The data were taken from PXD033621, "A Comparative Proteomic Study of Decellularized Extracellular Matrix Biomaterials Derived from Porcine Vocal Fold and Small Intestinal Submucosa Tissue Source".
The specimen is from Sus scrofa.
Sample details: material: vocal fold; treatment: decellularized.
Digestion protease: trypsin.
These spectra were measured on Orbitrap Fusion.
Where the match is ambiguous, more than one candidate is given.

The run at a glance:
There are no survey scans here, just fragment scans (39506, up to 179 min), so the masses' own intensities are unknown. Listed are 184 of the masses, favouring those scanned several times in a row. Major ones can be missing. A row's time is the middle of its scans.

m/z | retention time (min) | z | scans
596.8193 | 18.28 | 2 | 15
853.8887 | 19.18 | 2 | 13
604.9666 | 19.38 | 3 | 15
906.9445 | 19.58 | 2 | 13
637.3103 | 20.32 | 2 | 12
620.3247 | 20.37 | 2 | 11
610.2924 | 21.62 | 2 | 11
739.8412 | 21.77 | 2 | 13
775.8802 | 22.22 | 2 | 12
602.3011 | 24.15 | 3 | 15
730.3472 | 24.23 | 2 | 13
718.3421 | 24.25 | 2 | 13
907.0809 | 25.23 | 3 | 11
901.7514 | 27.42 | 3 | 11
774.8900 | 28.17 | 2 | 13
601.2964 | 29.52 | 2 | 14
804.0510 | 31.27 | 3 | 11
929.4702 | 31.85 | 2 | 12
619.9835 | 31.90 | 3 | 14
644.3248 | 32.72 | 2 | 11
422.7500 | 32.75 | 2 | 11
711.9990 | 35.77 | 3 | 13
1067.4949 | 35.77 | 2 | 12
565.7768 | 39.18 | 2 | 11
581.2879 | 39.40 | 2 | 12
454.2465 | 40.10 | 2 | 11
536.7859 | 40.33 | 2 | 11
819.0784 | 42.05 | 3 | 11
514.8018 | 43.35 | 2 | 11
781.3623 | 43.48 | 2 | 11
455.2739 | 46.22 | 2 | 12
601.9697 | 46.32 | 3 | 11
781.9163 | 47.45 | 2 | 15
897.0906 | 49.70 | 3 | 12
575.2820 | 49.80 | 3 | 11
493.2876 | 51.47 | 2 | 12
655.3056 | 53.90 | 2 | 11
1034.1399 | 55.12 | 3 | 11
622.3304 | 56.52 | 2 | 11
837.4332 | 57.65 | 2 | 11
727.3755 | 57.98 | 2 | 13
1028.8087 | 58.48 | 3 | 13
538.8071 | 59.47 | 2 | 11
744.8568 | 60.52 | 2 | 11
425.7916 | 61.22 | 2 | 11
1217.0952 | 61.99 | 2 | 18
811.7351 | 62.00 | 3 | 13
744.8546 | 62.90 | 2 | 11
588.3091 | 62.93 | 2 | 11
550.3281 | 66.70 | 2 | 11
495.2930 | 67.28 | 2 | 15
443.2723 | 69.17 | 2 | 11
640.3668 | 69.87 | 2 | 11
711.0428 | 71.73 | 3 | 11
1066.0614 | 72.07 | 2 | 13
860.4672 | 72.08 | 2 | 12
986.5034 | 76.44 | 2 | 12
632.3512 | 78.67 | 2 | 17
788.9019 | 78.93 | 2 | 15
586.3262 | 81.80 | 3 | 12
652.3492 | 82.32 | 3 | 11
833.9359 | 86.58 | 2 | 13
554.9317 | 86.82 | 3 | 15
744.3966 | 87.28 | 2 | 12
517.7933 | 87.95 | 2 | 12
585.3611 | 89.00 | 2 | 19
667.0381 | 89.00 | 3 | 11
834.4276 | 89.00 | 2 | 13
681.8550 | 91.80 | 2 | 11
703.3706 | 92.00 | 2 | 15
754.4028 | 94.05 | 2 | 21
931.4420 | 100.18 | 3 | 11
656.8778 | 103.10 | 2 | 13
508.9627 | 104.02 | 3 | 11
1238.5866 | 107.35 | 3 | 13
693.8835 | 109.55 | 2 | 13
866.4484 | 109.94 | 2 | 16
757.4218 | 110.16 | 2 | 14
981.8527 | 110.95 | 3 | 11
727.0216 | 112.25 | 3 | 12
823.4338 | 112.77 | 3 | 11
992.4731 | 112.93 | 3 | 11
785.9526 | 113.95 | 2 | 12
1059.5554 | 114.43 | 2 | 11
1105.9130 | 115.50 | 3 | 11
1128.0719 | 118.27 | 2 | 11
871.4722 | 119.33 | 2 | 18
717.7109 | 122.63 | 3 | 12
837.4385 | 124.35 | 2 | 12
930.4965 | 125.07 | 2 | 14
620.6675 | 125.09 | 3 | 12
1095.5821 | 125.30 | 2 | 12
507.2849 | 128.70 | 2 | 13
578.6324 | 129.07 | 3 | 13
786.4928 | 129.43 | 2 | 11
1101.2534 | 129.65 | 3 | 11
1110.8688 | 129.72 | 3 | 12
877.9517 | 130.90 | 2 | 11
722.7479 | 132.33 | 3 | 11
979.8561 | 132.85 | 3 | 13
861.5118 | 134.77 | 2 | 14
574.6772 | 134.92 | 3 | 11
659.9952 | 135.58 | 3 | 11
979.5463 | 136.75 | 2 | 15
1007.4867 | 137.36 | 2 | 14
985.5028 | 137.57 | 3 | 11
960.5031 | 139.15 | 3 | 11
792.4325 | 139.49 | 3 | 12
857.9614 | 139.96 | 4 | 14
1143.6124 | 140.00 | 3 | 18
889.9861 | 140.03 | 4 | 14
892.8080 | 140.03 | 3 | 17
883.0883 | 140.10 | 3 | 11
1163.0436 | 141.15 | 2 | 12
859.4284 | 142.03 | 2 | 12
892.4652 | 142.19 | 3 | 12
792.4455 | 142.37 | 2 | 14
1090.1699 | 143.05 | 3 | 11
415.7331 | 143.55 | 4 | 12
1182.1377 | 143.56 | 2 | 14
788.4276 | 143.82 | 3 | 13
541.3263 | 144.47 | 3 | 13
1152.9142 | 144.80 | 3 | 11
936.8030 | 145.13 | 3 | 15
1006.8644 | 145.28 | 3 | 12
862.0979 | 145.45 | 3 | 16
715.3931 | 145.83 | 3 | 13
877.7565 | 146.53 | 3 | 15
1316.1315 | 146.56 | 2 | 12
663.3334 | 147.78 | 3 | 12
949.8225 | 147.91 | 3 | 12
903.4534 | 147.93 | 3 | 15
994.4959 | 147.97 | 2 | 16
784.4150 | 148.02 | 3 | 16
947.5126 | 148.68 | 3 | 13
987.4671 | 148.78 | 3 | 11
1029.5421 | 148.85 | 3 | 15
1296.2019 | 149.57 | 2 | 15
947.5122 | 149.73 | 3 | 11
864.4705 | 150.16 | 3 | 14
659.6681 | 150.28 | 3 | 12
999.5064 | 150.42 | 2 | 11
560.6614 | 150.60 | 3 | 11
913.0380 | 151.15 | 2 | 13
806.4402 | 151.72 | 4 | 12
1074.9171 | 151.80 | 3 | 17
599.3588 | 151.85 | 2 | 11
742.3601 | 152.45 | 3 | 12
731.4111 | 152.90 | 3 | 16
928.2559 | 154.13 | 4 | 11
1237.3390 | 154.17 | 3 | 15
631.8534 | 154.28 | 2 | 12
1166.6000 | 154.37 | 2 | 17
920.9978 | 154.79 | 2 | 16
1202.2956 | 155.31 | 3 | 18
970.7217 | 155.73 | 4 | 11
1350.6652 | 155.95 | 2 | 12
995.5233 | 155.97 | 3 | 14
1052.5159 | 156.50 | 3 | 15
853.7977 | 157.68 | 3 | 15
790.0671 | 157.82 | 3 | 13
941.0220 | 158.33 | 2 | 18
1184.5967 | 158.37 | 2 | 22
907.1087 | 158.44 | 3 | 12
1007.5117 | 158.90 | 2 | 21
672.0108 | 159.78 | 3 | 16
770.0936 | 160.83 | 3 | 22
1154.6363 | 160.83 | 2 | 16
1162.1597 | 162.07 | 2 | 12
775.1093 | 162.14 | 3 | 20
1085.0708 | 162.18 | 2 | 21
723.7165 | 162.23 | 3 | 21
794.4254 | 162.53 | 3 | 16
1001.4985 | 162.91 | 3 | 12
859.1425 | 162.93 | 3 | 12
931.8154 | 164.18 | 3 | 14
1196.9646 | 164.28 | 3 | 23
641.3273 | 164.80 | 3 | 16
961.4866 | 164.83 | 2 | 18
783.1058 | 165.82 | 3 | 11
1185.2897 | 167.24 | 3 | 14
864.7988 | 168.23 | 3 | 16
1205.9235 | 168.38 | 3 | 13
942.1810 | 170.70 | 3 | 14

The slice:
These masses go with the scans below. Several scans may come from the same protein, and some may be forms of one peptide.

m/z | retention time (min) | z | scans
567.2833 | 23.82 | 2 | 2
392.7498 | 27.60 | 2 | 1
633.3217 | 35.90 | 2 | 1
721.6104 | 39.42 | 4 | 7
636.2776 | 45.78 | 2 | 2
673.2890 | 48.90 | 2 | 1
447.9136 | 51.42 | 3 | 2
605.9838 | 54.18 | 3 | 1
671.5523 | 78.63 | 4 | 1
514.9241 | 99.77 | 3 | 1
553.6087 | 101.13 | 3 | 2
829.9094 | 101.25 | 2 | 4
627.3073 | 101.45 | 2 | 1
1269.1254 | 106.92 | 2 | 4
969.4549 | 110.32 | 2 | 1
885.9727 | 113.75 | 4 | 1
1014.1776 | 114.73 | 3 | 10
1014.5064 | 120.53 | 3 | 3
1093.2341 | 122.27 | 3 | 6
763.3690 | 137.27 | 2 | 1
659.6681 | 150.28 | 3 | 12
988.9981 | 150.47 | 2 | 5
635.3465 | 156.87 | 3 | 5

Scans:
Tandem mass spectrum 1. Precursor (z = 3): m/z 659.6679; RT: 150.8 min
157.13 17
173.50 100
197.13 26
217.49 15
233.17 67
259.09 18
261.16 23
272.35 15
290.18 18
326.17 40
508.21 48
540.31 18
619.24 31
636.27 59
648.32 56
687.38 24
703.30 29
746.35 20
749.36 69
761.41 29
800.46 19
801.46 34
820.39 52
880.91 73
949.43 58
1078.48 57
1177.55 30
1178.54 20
Top candidate: IFPVETLVEEAIQC[Carboxymethyl]AEK (99%)
Labelled peaks: y6+ = 749.36; a2+ = 233.17; y5+ = 636.27; y8+ = 949.43; y9+ = 1078.48; y7+ = 820.39; y4+ = 508.21; internal PVE = 326.17; y5-NH3+ = 619.24; y10+ = 1177.55; internal PV = 197.13; b6+ = 687.38; b2+ = 261.16; b7+ = 800.46; internal PVETL = 540.31

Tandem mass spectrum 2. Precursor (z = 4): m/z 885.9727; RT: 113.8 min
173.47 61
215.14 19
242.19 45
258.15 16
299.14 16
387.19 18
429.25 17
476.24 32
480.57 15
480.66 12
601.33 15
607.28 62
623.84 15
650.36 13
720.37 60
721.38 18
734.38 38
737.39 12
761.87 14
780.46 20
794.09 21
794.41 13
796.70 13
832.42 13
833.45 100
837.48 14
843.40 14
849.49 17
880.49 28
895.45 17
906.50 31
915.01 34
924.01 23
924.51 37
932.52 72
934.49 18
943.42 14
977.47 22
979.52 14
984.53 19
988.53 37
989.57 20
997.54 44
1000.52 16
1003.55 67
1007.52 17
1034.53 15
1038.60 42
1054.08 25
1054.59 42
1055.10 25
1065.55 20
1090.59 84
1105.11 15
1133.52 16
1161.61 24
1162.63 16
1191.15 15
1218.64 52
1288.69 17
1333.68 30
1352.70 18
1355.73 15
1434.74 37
Top candidate: LKPAFIKPYGTVTAANSSFLTDGASAVLIMAEEK (90%)
Labelled peaks: y7+ = 833.45; y10+ = 1090.59; y8+ = 932.52; y9+ = 1003.55; y5+ = 607.28; y6+ = 720.37; y12+ = 1218.64; b2+ = 242.19; b19++ = 997.54; b20++ isotope = 1054.59; y14+ = 1434.74; b19-H2O++ = 988.53; b18++ isotope = 924.51; b18-H2O++ = 915.01; y4+ = 476.24; y13+ = 1333.68; b17++ = 880.49; b20++ = 1054.08; y11+ = 1161.61; b18++ = 924.01; b23+++ = 794.09; internal LT = 215.14; y3-H2O+ = 387.19; internal PAFI = 429.25; y2-H2O+ = 258.15

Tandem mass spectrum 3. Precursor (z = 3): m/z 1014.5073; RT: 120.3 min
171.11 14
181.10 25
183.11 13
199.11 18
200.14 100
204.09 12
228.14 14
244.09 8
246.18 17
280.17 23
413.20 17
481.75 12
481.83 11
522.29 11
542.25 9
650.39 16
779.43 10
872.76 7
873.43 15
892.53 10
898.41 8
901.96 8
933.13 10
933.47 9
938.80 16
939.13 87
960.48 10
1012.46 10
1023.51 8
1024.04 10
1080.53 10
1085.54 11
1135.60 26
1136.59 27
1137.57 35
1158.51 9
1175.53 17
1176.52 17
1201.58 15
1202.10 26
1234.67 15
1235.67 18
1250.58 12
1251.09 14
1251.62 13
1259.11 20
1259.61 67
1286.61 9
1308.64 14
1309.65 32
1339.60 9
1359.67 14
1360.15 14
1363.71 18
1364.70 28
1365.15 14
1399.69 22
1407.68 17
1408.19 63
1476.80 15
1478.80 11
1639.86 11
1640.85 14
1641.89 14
Top candidate: NIPTVNEN[Deamidated]LENYYLEVNELEKFEVK (40%) or NIPTVN[Deamidated]ENLENYYLEVNELEKFEVK (30%) or NIPTVNENLEN[Deamidated]YYLEVNELEKFEVK (25%)
Labelled peaks for the first candidate: a2+ = 200.14; y18++ = 1137.57; y9+ = 1135.60; y19++ = 1202.10; y20++ = 1259.11; y10+ isotope = 1235.67; y11+ = 1363.71; y2+ = 246.18; y23++ = 1407.68; y23+++ = 938.80; y5+ = 650.39; y10+ = 1234.67; y12+ = 1476.80; b2+ = 228.14; y21++ = 1308.64; y13+ isotope = 1640.85; b21-H2O++ = 1251.62; y20-NH3++ = 1250.58; y13+ = 1639.86; y4+ = 522.29; y7+ = 892.53; y6+ = 779.43; y14++ = 901.96; y16++ = 1023.51

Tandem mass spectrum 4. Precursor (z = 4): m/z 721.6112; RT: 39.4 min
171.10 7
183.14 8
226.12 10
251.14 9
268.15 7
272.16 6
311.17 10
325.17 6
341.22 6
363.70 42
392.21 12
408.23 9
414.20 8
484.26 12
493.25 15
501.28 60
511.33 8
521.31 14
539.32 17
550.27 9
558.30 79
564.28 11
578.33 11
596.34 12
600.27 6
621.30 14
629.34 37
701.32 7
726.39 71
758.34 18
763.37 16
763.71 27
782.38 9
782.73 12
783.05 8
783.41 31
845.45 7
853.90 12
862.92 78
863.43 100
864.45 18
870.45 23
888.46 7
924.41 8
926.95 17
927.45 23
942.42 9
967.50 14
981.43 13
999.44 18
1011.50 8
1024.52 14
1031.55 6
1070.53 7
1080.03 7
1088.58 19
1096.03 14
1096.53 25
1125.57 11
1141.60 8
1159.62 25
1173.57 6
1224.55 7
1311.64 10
Top candidate: no reliable match

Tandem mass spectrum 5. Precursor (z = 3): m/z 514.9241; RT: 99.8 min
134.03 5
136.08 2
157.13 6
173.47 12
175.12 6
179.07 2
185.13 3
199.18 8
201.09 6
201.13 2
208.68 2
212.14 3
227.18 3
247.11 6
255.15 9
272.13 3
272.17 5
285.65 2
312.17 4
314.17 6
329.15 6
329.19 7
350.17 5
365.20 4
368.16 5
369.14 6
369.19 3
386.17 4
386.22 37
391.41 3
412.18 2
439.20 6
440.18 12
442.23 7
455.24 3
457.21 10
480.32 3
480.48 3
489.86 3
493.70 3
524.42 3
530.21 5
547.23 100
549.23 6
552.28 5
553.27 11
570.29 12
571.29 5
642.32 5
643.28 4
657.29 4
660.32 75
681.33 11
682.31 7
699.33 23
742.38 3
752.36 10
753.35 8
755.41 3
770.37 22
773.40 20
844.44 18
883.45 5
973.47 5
Top candidate: QGAEALEALLC[Carboxymethyl]GGPR (99%)
Labelled peaks: y5+ = 547.23; y6+ = 660.32; y4+ = 386.22; b7+ = 699.33; b8+ = 770.37; y7+ = 773.40; y8+ = 844.44; b5-NH3+ = 440.18; b6+ = 570.29; b6-NH3+ = 553.27; b7-H2O+ = 681.33; b8-H2O+ = 752.36; b5+ = 457.21; y2-NH3+ = 255.15; b8-NH3+ = 753.35; internal LL-CO = 199.18; b7-NH3+ = 682.31; y3+ = 329.19; internal AL-CO = 157.13; y1+ = 175.12; internal AE = 201.09; internal EAL = 314.17; internal GAEA = 329.15; b5-H2O+ = 439.20; b4-NH3+ = 369.14; b9+ = 883.45; b6-H2O+ = 552.28; y9+ = 973.47; y5-NH3+ = 530.21; y2+ = 272.17; b4-H2O+ = 368.16; y6-NH3+ = 643.28; y3-NH3+ = 312.17; b4+ = 386.17; internal AL = 185.13; y4-NH3+ = 369.19; internal LL = 227.18; internal AEA = 272.13

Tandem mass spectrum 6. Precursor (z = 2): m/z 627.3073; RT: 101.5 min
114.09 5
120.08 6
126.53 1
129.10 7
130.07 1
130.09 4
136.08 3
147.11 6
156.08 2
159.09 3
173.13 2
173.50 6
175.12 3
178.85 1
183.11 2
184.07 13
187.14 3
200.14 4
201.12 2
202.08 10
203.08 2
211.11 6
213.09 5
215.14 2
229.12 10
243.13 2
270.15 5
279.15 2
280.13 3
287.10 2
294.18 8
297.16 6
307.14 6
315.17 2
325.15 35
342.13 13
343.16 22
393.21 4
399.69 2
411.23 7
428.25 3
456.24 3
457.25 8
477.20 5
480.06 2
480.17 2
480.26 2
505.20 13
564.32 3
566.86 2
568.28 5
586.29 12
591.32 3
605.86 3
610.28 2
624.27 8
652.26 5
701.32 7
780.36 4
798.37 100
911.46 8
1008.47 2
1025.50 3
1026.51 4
Top candidate: [Formyl]-ISNIPDEYFK (75%) or IS[Formyl]NIPDEYFK (15%)
Labelled peaks for the first candidate: y6+ = 798.37; b3-H2O+ = 325.15; b3+ = 343.16; internal PDEY = 505.20; internal PDE = 342.13; internal SN-H2O = 184.07; y4+ = 586.29; internal SN = 202.08; b2+ = 229.12; y3+ = 457.25; y2+ = 294.18; y7+ = 911.46; y5+ = 701.32; y1-H2O+ = 129.10; imm F = 120.08; b2-H2O+ = 211.11; y1+ = 147.11; internal PDEYF = 652.26; a1+ = 114.09; y4-H2O+ = 568.28; internal PD = 213.09; y1-NH3+ = 130.09; y6-H2O+ = 780.36; imm Y = 136.08; b4+ = 456.24; a4+ = 428.25; y8+ = 1025.50; a2+ = 201.12; y8-NH3+ = 1008.47; a3+ = 315.17; y6++ = 399.69

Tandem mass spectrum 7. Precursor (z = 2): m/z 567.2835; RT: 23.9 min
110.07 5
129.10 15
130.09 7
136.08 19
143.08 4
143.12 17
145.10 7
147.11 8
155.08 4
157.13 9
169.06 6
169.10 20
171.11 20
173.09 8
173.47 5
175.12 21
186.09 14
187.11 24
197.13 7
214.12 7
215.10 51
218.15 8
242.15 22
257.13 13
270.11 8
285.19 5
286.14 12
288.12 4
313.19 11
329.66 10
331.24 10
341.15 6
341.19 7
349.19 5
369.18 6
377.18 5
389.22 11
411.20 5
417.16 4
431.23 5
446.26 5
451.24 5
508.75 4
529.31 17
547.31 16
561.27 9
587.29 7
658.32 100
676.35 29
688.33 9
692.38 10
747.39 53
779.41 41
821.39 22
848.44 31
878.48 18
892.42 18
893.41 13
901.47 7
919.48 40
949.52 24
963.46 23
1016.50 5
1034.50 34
Top candidate: no peptide assigned

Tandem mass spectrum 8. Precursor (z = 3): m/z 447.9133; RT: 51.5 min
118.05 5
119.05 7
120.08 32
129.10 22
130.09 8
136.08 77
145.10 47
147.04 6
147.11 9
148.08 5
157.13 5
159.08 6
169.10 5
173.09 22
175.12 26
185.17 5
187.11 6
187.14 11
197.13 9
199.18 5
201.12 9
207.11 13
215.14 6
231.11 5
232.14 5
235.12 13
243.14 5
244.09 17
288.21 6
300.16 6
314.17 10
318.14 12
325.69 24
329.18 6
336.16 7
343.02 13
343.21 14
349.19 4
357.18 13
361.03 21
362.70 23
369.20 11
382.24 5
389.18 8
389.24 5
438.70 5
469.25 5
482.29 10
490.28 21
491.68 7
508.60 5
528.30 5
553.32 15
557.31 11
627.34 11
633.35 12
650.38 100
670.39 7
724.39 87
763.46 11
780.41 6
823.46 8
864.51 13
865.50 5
Top candidate: TAASFTLPALHGR (99%)
Labelled peaks: y6+ = 650.38; a2+ = 145.10; imm F = 120.08; y1+ = 175.12; y6++ = 325.69; b2+ = 173.09; y5+ = 553.32; y8+ = 864.51; internal SFT-H2O = 318.14; y6-NH3+ = 633.35; y7+ = 763.46; y3+ = 369.20; y4+ = 482.29; internal SFT = 336.16; y2+ = 232.14; y7++ = 382.24

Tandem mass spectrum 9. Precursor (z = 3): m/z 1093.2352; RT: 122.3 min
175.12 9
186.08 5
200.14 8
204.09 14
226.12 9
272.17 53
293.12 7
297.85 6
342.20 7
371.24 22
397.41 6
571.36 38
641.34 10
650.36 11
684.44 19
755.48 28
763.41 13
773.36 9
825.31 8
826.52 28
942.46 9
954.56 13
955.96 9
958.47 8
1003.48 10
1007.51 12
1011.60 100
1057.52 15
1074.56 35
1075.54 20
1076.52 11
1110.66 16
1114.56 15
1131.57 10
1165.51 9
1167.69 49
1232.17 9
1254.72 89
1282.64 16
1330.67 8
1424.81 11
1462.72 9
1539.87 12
Top candidate: QVALVHDPDVGPAYEFDGISGVGQAALSLVPR (99%)
Labelled peaks: y10+ = 1011.60; y13+ = 1254.72; y2+ = 272.17; y12+ = 1167.69; y5+ = 571.36; b10+ = 1074.56; y8+ = 826.52; y7+ = 755.48; y3+ = 371.24; y6+ = 684.44; y11+ = 1110.66; b13-NH3+ = 1282.64; b10-NH3+ = 1057.52; b11-NH3+ = 1114.56; y9+ = 954.56; b7+ = 763.41; y16+ = 1539.87; y15+ = 1424.81; b11+ = 1131.57; b19-H2O++ = 1003.48; b13-H2O++ = 641.34; b14+ = 1462.72; internal GPA = 226.12; b18++ = 955.96; y1+ = 175.12; b9-NH3+ = 958.47; a2+ = 200.14; internal YE = 293.12

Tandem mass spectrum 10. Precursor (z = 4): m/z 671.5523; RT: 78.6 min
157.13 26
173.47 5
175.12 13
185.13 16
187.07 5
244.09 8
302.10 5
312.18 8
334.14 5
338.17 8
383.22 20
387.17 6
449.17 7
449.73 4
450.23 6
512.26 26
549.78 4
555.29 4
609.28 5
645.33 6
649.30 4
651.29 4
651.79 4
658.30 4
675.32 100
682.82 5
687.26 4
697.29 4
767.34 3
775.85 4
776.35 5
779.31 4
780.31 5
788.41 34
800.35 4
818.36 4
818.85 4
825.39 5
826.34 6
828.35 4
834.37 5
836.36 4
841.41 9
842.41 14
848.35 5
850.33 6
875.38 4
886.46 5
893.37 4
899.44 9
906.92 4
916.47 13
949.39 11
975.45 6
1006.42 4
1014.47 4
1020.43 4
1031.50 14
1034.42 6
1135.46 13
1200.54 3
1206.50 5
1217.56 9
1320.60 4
Top candidate: LATTC[Carboxymethyl]WHYVGEFGEDQIYEAHR (99%)
Labelled peaks: y5+ = 675.32; y6+ = 788.41; y4+ = 512.26; a2+ = 157.13; y3+ = 383.22; b2+ = 185.13; y8+ = 1031.50; y1+ = 175.12; y7+ = 916.47; y7-NH3+ = 899.44; y10+ = 1217.56; internal DQ = 244.09; y2+ = 312.18; y5++ = 338.17; internal FGED = 449.17; y16++ = 975.45; y13++ isotope = 776.35; internal GEF = 334.14; y10++ = 609.28; y11++ = 682.82; internal GE = 187.07; internal GED = 302.10; y14++ = 825.39; y5-NH3+ = 658.30; y7-H2O++ = 449.73; y8-NH3+ = 1014.47; b11-H2O++ isotope = 651.79; b11-H2O++ = 651.29; y13++ = 775.85; y15++ = 906.92; y13-NH3++ = 767.34; y10-NH3+ = 1200.54

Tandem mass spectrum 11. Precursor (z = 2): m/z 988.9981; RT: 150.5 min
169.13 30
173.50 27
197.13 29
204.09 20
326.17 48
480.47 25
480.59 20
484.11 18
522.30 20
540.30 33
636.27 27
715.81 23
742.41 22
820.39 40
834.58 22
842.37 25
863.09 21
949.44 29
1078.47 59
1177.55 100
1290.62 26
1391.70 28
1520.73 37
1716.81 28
Same neutral mass as scan 1, at another charge and at about the same time. The peaks in common include that scan's y5+, y7+, y8+, y9+ and y10+.
Top candidate: IFPVETLVEEAIQC[Carboxymethyl]AEK (99%)
Labelled peaks: y10+ = 1177.55; y9+ = 1078.47; internal PVE = 326.17; y7+ = 820.39; y13+ = 1520.73; internal PVETL = 540.30; internal PV-CO = 169.13; y8+ = 949.44; internal PV = 197.13; y12+ = 1391.70; y15+ = 1716.81; y5+ = 636.27; y11+ = 1290.62

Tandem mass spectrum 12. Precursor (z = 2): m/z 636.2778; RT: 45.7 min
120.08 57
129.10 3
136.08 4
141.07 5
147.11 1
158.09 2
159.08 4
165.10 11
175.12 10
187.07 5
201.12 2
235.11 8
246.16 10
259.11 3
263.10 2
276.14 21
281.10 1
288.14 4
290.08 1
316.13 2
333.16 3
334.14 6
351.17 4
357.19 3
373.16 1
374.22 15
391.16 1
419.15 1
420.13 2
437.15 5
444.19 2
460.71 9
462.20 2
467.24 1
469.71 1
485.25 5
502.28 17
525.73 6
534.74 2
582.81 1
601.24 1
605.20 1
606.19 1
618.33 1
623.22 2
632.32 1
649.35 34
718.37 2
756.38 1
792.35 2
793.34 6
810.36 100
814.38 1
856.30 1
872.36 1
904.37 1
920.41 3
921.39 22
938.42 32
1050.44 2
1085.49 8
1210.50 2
Top candidate: ADFQC[Carboxymethyl]FQQAR (99%)
Labelled peaks: y6+ = 810.36; imm F = 120.08; y5+ = 649.35; y7+ = 938.42; y7-NH3+ = 921.39; internal FQ = 276.14; y4+ = 502.28; y3+ = 374.22; y2+ = 246.16; y1+ = 175.12; y8+ = 1085.49; internal DF-CO = 235.11; y6-NH3+ = 793.34; b3+ = 334.14; b2+ = 187.07; internal FQC[Carboxymethyl] = 437.15; y4-NH3+ = 485.25; a2+ = 159.08; y3-NH3+ = 357.19; b3-H2O+ = 316.13; y8-NH3++ = 534.74; b4+ = 462.20; b4-H2O+ = 444.19; y1-NH3+ = 158.09; internal DF = 263.10; b5+ = 623.22; y5-NH3+ = 632.32; internal QC[Carboxymethyl] = 290.08; y7++ = 469.71; b5-NH3+ = 606.19; b5-H2O+ = 605.20; internal DFQ = 391.16

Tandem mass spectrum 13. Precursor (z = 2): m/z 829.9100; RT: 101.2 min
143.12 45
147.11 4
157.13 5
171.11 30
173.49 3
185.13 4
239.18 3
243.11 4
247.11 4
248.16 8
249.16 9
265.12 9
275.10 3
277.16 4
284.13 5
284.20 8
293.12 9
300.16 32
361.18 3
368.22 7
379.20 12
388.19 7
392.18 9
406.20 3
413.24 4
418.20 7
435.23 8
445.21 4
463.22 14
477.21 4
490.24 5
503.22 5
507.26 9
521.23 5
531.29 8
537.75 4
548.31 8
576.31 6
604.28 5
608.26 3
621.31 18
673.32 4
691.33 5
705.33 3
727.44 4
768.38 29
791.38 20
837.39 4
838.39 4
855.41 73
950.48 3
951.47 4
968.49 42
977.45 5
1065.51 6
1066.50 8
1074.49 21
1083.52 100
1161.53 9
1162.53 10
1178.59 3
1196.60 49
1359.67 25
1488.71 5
Top candidate: GLEYLDLSFNQMTK (99%)
Labelled peaks: y9+ = 1083.52; y7+ = 855.41; y10+ = 1196.60; a2+ = 143.12; y8+ = 968.49; b3+ = 300.16; b2+ = 171.11; y6+ = 768.38; y11+ = 1359.67; y5+ = 621.31; b4+ = 463.22; y3+ = 379.20; internal YLD = 392.18; y4+ = 507.26; internal EY = 293.12; internal EY-CO = 265.12; internal YL-CO = 249.16; a4+ = 435.23; a5+ = 548.31; y9-NH3+ = 1066.50; y2+ = 248.16; internal LEY-H2O = 388.19; y9-H2O+ = 1065.51; b5+ = 576.31; b6+ = 691.33; y4-NH3+ = 490.24; y5-NH3+ = 604.28; internal EYLD = 521.23; y12+ = 1488.71; y1+ = 147.11; y7-NH3+ = 838.39; b4-H2O+ = 445.21; internal SFNQ = 477.21; b6-H2O+ = 673.32; y7-H2O+ = 837.39; internal NQ = 243.11; y8-NH3+ = 951.47; internal YL = 277.16; internal EY-H2O = 275.10; internal LEY = 406.20; y8-H2O+ = 950.48; y10-H2O+ = 1178.59

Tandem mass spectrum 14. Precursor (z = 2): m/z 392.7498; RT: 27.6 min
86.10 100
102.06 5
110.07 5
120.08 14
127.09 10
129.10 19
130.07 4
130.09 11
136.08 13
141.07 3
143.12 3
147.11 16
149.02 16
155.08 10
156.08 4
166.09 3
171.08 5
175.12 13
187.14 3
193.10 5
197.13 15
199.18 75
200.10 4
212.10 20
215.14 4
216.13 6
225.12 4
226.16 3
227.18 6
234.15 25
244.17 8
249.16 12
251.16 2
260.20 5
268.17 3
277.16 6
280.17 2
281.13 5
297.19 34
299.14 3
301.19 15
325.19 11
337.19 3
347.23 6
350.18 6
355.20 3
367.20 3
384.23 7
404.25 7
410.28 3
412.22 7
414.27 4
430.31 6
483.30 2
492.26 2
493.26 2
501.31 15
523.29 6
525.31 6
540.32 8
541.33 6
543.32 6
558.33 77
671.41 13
Top candidate: LIGPGLSK (99%)
Labelled peaks: imm L/I = 86.10; y6+ = 558.33; a2+ = 199.18; y2+ = 234.15; internal GPG = 212.10; y1-H2O+ = 129.10; y1+ = 147.11; y5+ = 501.31; y7+ = 671.41; internal IGPG = 325.19; y1-NH3+ = 130.09; internal GP = 155.08; internal GP-CO = 127.09; y6-H2O+ = 540.32; y4+ = 404.25; b2+ = 227.18; y2-H2O+ = 216.13; y3+ = 347.23; internal PGLS = 355.20; internal IGP = 268.17; y5-H2O+ = 483.30; y5++ = 251.16

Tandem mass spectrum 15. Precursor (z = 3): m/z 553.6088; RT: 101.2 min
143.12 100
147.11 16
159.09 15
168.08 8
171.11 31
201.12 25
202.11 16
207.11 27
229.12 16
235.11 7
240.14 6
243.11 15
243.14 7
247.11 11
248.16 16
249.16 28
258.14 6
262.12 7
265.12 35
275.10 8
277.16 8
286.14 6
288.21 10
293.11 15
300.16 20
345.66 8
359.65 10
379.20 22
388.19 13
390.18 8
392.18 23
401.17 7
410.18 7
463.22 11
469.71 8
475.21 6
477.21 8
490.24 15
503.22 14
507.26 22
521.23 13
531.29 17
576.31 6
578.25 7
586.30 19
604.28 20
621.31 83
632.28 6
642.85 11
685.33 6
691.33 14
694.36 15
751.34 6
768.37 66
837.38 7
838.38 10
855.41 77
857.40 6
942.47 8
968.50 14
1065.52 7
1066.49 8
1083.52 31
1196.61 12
The same neutral mass as scan 13, in a different charge state and at about the same time. Shared peaks include scan 13's y3+, y4+, y5+, y6+, y7+, y8+, y9+ and y10+.
Top candidate: GLEYLDLSFNQMTK (99%)
Labelled peaks: a2+ = 143.12; y5+ = 621.31; y7+ = 855.41; y6+ = 768.37; internal EY-CO = 265.12; b2+ = 171.11; y9+ = 1083.52; internal YL-CO = 249.16; internal SF-CO = 207.11; internal LS = 201.12; internal YLD = 392.18; y3+ = 379.20; y4+ = 507.26; y5-NH3+ = 604.28; b3+ = 300.16; y2+ = 248.16; internal LD = 229.12; y1+ = 147.11; internal EY = 293.11; internal NQ = 243.11; y4-NH3+ = 490.24; b6+ = 691.33; y8+ = 968.50; internal EYLD = 521.23; y10+ = 1196.61; b4+ = 463.22; y7-NH3+ = 838.38; internal YL = 277.16; internal FNQ = 390.18; y9-NH3+ = 1066.49; internal SFNQ = 477.21; internal EY-H2O = 275.10; y7-H2O+ = 837.38; y9-H2O+ = 1065.52; internal LE = 243.14; internal FN = 262.12; internal SF = 235.11; b5+ = 576.31; y6-NH3+ = 751.34

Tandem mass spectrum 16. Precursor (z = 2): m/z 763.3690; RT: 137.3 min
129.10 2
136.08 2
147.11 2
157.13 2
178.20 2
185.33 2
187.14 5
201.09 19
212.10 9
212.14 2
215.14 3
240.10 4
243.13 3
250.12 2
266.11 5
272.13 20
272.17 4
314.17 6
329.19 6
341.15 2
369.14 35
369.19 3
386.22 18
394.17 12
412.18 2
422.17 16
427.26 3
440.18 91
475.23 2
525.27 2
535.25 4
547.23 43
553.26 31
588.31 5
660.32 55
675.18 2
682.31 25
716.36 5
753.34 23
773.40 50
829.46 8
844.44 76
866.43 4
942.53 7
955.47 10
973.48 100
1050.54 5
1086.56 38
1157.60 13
Compared with scan 5, this peptide measures about 17.03 Da lighter. Shared peaks include that scan's y2+, y3+, y4+, y5+, y6+, y7+, y8+ and y9+. Moved by the same mass: that scan's b4+ to 369.14, b5+ to 440.18, b6+ to 553.26, b7+ to 682.31, b8+ to 753.34.
Top candidate: [Gln->pyro-Glu]-QGAEALEALLC[Carboxymethyl]GGPR (99%)
Labelled peaks: y9+ = 973.48; b5+ = 440.18; y8+ = 844.44; y6+ = 660.32; y7+ = 773.40; y5+ = 547.23; y10+ = 1086.56; b4+ = 369.14; b6+ = 553.26; b7+ = 682.31; b8+ = 753.34; internal AEA = 272.13; internal AE = 201.09; y4+ = 386.22; b5-H2O+ = 422.17; y11+ = 1157.60; y9-H2O+ = 955.47; a3+ = 212.10; internal EAL = 314.17; y3+ = 329.19; b6-H2O+ = 535.25; b3+ = 240.10; y2+ = 272.17; b9+ = 866.43; internal LE = 243.13; y4-NH3+ = 369.19; internal LE-CO = 215.14; internal LEAL = 427.26; a6+ = 525.27; a4+ = 341.15; a5+ = 412.18

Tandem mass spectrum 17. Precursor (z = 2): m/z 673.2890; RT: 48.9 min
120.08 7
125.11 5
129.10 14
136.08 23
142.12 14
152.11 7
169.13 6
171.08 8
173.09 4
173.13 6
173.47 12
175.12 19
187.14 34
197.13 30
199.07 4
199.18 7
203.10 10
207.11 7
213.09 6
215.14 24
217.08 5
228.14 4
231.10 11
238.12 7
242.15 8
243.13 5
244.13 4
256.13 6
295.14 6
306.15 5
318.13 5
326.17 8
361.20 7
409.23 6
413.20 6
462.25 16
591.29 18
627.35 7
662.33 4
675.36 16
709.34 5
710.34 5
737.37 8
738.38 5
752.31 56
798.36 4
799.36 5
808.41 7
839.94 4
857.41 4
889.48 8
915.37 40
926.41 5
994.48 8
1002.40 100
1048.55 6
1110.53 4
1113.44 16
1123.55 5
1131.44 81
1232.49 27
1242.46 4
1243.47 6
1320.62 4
Top candidate: LTESYC[Carboxymethyl]ETWR (99%)
Labelled peaks: y7+ = 1002.40; y8+ = 1131.44; y5+ = 752.31; y6+ = 915.37; a2+ = 187.14; b2-H2O+ = 197.13; y9+ = 1232.49; b2+ = 215.14; imm Y = 136.08; y1+ = 175.12; y4+ = 591.29; y3+ = 462.25; y8-H2O+ = 1113.44; internal TE = 231.10; internal TE-CO = 203.10; b3-H2O+ = 326.17; y2+ = 361.20; internal TE-H2O = 213.09; b4-H2O+ = 413.20; internal TES = 318.13; internal ES = 217.08; internal ES-H2O = 199.07

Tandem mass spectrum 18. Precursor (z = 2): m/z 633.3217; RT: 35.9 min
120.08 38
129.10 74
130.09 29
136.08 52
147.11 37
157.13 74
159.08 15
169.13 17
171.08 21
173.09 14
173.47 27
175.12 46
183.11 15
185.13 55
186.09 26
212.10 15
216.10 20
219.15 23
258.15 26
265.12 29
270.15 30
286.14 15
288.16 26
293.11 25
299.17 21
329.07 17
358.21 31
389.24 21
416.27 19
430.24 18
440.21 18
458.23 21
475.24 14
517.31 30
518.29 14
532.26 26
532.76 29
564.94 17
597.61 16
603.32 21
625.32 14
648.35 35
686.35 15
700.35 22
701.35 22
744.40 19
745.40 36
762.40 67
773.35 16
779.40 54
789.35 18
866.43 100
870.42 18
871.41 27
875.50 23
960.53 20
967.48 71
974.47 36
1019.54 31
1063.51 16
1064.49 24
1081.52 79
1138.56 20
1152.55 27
Top candidate: LANTSFNEIEK (99%)
Labelled peaks: y7+ = 866.43; y9+ = 1081.52; a2+ = 157.13; y1-H2O+ = 129.10; y8+ = 967.48; b2+ = 185.13; y6+ = 779.40; imm F = 120.08; y1+ = 147.11; y1-NH3+ = 130.09; y9-NH3++ = 532.76; y10+ = 1152.55; y2-H2O+ = 258.15; y9-H2O++ = 532.26; y9-NH3+ = 1064.49; b3+ = 299.17; y3+ = 389.24; y9-H2O+ = 1063.51; y8-H2O++ = 475.24
Probably co-isolated: GSTGSLNMTLQR (2+), giving y1+ = 175.12; y3+ = 416.27; y4+ = 517.31; y5+ = 648.35; y6+ = 762.40; y9+ = 1019.54

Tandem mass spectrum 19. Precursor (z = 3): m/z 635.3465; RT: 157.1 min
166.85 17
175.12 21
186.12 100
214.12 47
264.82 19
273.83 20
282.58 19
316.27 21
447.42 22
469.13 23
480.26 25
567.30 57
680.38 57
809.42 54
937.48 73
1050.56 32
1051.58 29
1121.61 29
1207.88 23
Top candidate: NVVASLAQALQELSTGFR (99%)
Labelled peaks: a2+ = 186.12; y8+ = 937.48; y6+ = 680.38; y5+ = 567.30; y7+ = 809.42; b2+ = 214.12; y9+ = 1050.56; y10+ = 1121.61; y4+ = 480.26; y1+ = 175.12

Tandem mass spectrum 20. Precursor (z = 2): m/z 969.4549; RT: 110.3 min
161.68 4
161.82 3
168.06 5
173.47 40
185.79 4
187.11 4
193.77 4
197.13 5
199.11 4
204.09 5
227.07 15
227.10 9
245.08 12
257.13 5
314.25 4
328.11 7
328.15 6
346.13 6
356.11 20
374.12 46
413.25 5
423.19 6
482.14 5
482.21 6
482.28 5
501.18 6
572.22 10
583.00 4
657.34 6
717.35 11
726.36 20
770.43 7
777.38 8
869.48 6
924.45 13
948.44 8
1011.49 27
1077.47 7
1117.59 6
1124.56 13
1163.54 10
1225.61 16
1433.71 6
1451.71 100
Top candidate: EDEIPETISFEMLDAAK (99%)
Labelled peaks: y13+ = 1451.71; b3+ = 374.12; y9+ = 1011.49; b3-H2O+ = 356.11; y13++ = 726.36; y11+ = 1225.61; b2-H2O+ = 227.07; y10+ = 1124.56; y8+ = 924.45; b2+ = 245.08; y13-H2O++ = 717.35; internal PE = 227.10; y7+ = 777.38; internal PET = 328.15; y13-H2O+ = 1433.71; a3+ = 346.13; internal PE-CO = 199.11

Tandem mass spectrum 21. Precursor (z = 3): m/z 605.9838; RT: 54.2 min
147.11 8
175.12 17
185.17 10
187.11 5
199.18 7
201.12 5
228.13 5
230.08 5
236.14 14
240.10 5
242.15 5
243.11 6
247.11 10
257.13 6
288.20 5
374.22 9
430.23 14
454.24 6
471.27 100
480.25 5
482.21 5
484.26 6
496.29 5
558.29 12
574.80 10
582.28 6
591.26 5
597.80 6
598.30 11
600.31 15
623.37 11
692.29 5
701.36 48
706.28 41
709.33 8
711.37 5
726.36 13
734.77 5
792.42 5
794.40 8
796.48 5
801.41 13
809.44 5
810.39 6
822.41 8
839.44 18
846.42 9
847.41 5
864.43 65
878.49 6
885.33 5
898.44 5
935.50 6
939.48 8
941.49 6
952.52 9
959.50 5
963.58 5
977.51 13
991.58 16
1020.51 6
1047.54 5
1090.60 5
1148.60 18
Top candidate: GGQQQVQLLYTEPGAAR (99%)
Labelled peaks: y5+ = 471.27; y8+ = 864.43; y7+ = 701.36; b8+ = 839.44; y1+ = 175.12; y6+ = 600.31; y5++ = 236.14; b7+ = 726.36; y9+ = 977.51; b6+ = 598.30; b9+ = 952.52; y4+ = 374.22; b7-NH3+ = 709.33; b8-NH3+ = 822.41; internal QQ = 257.13; b9-NH3+ = 935.50; y5-NH3+ = 454.24; b3+ = 243.11; internal QL = 242.15; internal QV = 228.13; b5-NH3+ = 482.21; y10+ = 1090.60; y9-H2O+ = 959.50; y9-H2O++ = 480.25

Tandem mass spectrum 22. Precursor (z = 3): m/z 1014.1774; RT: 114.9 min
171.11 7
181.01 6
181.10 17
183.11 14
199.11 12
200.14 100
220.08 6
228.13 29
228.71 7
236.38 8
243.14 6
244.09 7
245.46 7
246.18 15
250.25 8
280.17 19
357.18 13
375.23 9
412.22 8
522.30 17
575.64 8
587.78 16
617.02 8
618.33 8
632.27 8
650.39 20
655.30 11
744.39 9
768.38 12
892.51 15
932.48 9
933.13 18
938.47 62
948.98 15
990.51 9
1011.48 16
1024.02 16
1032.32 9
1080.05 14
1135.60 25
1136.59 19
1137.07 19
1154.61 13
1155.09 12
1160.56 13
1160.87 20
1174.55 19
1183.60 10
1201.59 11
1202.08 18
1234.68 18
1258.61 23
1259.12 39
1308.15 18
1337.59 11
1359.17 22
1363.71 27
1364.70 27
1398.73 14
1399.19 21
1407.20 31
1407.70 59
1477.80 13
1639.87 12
Top candidate: NIPTVNENLENYYLEVNELEKFEVK (99%)
Labelled peaks: a2+ = 200.14; y23+++ = 938.47; y23++ isotope = 1407.70; y20++ isotope = 1259.12; y23++ = 1407.20; b2+ = 228.13; y11+ isotope = 1364.70; y11+ = 1363.71; y9+ = 1135.60; y20++ = 1258.61; y5+ = 650.39; y18++ = 1137.07; y19++ isotope = 1202.08; y21++ = 1308.15; y10+ = 1234.68; y4+ = 522.30; y7+ = 892.51; y2+ = 246.18; y17++ = 1080.05; internal ENL = 357.18; b7+ = 768.38; y13+ = 1639.87; internal PTVNEN = 655.30; y19++ = 1201.59; y3+ = 375.23; internal PTVN = 412.22

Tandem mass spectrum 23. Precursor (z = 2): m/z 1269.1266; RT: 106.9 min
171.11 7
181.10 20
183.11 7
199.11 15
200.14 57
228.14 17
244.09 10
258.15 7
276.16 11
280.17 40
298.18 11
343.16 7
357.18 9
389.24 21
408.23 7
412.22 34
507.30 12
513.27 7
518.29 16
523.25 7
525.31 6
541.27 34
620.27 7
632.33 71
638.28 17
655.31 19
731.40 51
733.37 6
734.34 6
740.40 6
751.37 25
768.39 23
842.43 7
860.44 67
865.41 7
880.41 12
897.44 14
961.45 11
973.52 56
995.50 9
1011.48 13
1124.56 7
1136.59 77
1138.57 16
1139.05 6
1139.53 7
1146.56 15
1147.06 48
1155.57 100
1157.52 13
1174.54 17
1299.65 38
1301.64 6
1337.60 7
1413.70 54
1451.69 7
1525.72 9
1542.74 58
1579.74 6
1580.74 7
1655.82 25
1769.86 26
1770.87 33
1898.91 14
Compared with scan 22, this peptide measures about 503.27 Da lighter. Recurring here: scan 22's b2+ and b7+. Shifted by that mass: that scan's y7+ to 389.24 (y3+ here), y9+ to 632.33 (y5+ here), y10+ to 731.40 (y6+ here), y11+ to 860.44 (y7+ here), y13+ to 1136.59 (y9+ here).
Top candidate: NIPTVNENLENYYLEVNELEK (99%)
Labelled peaks: y19++ = 1155.57; y9+ = 1136.59; y5+ = 632.33; y7+ = 860.44; y12+ = 1542.74; a2+ = 200.14; y8+ = 973.52; y11+ = 1413.70; y6+ = 731.40; y19-NH3++ = 1147.06; internal PTV-H2O = 280.17; y10+ = 1299.65; internal PTVN = 412.22; internal PTVNE = 541.27; y14+ isotope = 1770.87; y14+ = 1769.86; b7-NH3+ = 751.37; y13+ = 1655.82; b7+ = 768.39; y3+ = 389.24; internal PT-H2O = 181.10; internal PTVNEN = 655.31; b2+ = 228.14; y4+ = 518.29; internal PT = 199.11; y19-H2O++ = 1146.56; y15+ = 1898.91; b5-H2O+ = 507.30; y2+ = 276.16; internal PTV = 298.18; internal NE = 244.09; y12-NH3+ = 1525.72; internal ENL = 357.18; b8-NH3+ = 865.41; y2-H2O+ = 258.15; internal VNE = 343.16; y7-H2O+ = 842.43; b10+ = 1124.56; b4-H2O+ = 408.23; internal PT-CO = 171.11; b5+ = 525.31; a7+ = 740.40

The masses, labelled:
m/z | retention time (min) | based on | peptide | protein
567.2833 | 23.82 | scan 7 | not assigned | -
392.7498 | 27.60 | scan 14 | LIGPGLSK | a variant or close relative of DUF3456 domain-containing protein (A0A4X1VBV2)
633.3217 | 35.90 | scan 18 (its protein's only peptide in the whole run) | LANTSFNEIEK | ADP-ribosylation factor GTPase-activating protein 3 (A0A8D1ZB02) (rests on one peptide)
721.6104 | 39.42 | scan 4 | not assigned | -
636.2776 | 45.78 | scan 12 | ADFQC[Carboxymethyl]FQQAR | Thrombospondin-like N-terminal domain-containing protein (A0A8D1IZY7)
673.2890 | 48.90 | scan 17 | LTESYC[Carboxymethyl]ETWR | Thrombospondin-like N-terminal domain-containing protein (A0A8D1IZY7)
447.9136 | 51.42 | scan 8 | TAASFTLPALHGR | Thrombospondin-like N-terminal domain-containing protein (A0A8D1IZY7)
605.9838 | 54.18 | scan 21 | GGQQQVQLLYTEPGAAR | Thrombospondin-like N-terminal domain-containing protein (A0A8D1IZY7)
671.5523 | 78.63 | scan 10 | LATTC[Carboxymethyl]WHYVGEFGEDQIYEAHR | DUF3456 domain-containing protein (A0A4X1VBV2)
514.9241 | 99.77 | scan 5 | QGAEALEALLC[Carboxymethyl]GGPR | DUF3456 domain-containing protein (A0A4X1VBV2)
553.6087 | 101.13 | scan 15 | GLEYLDLSFNQMTK | LUM
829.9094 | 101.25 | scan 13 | GLEYLDLSFNQMTK | LUM
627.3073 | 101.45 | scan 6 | [Formyl]-ISNIPDEYFK (site uncertain) | LUM
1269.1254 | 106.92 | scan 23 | NIPTVNENLENYYLEVNELEK | LUM
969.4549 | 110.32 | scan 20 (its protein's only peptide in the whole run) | EDEIPETISFEMLDAAK | FAM162A (rests on one peptide)
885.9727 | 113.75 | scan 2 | LKPAFIKPYGTVTAANSSFLTDGASAVLIMAEEK | HADHB
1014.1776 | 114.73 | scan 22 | NIPTVNENLENYYLEVNELEKFEVK | LUM
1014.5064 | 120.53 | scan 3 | NIPTVNEN[Deamidated]LENYYLEVNELEKFEVK (site uncertain) | LUM
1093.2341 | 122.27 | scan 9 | QVALVHDPDVGPAYEFDGISGVGQAALSLVPR | Thrombospondin-like N-terminal domain-containing protein (A0A8D1IZY7)
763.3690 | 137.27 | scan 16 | [Gln->pyro-Glu]-QGAEALEALLC[Carboxymethyl]GGPR | DUF3456 domain-containing protein (A0A4X1VBV2)
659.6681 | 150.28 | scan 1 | IFPVETLVEEAIQC[Carboxymethyl]AEK | ECHS1
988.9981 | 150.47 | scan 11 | IFPVETLVEEAIQC[Carboxymethyl]AEK | ECHS1
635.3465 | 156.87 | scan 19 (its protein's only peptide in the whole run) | NVVASLAQALQELSTGFR | STX16 (rests on one peptide)

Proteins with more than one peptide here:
- Scans 3, 6, 13, 15, 22 and 23: 4 peptides of Lumican (LUM, A0A8D1H059). These scans cover residues 197-210, 229-238 and 280-304 of its 350 residues.
- Scans 5, 10, 14 and 16: 3 peptides of DUF3456 domain-containing protein (A0A4X1VBV2) or of its close relatives.
- Scans 8, 9, 12, 17 and 21: 5 peptides of Thrombospondin-like N-terminal domain-containing protein (A0A8D1IZY7). These scans cover residues 284-315, 359-375, 378-390, 1404-1413 and 1505-1514 of its 1559 residues.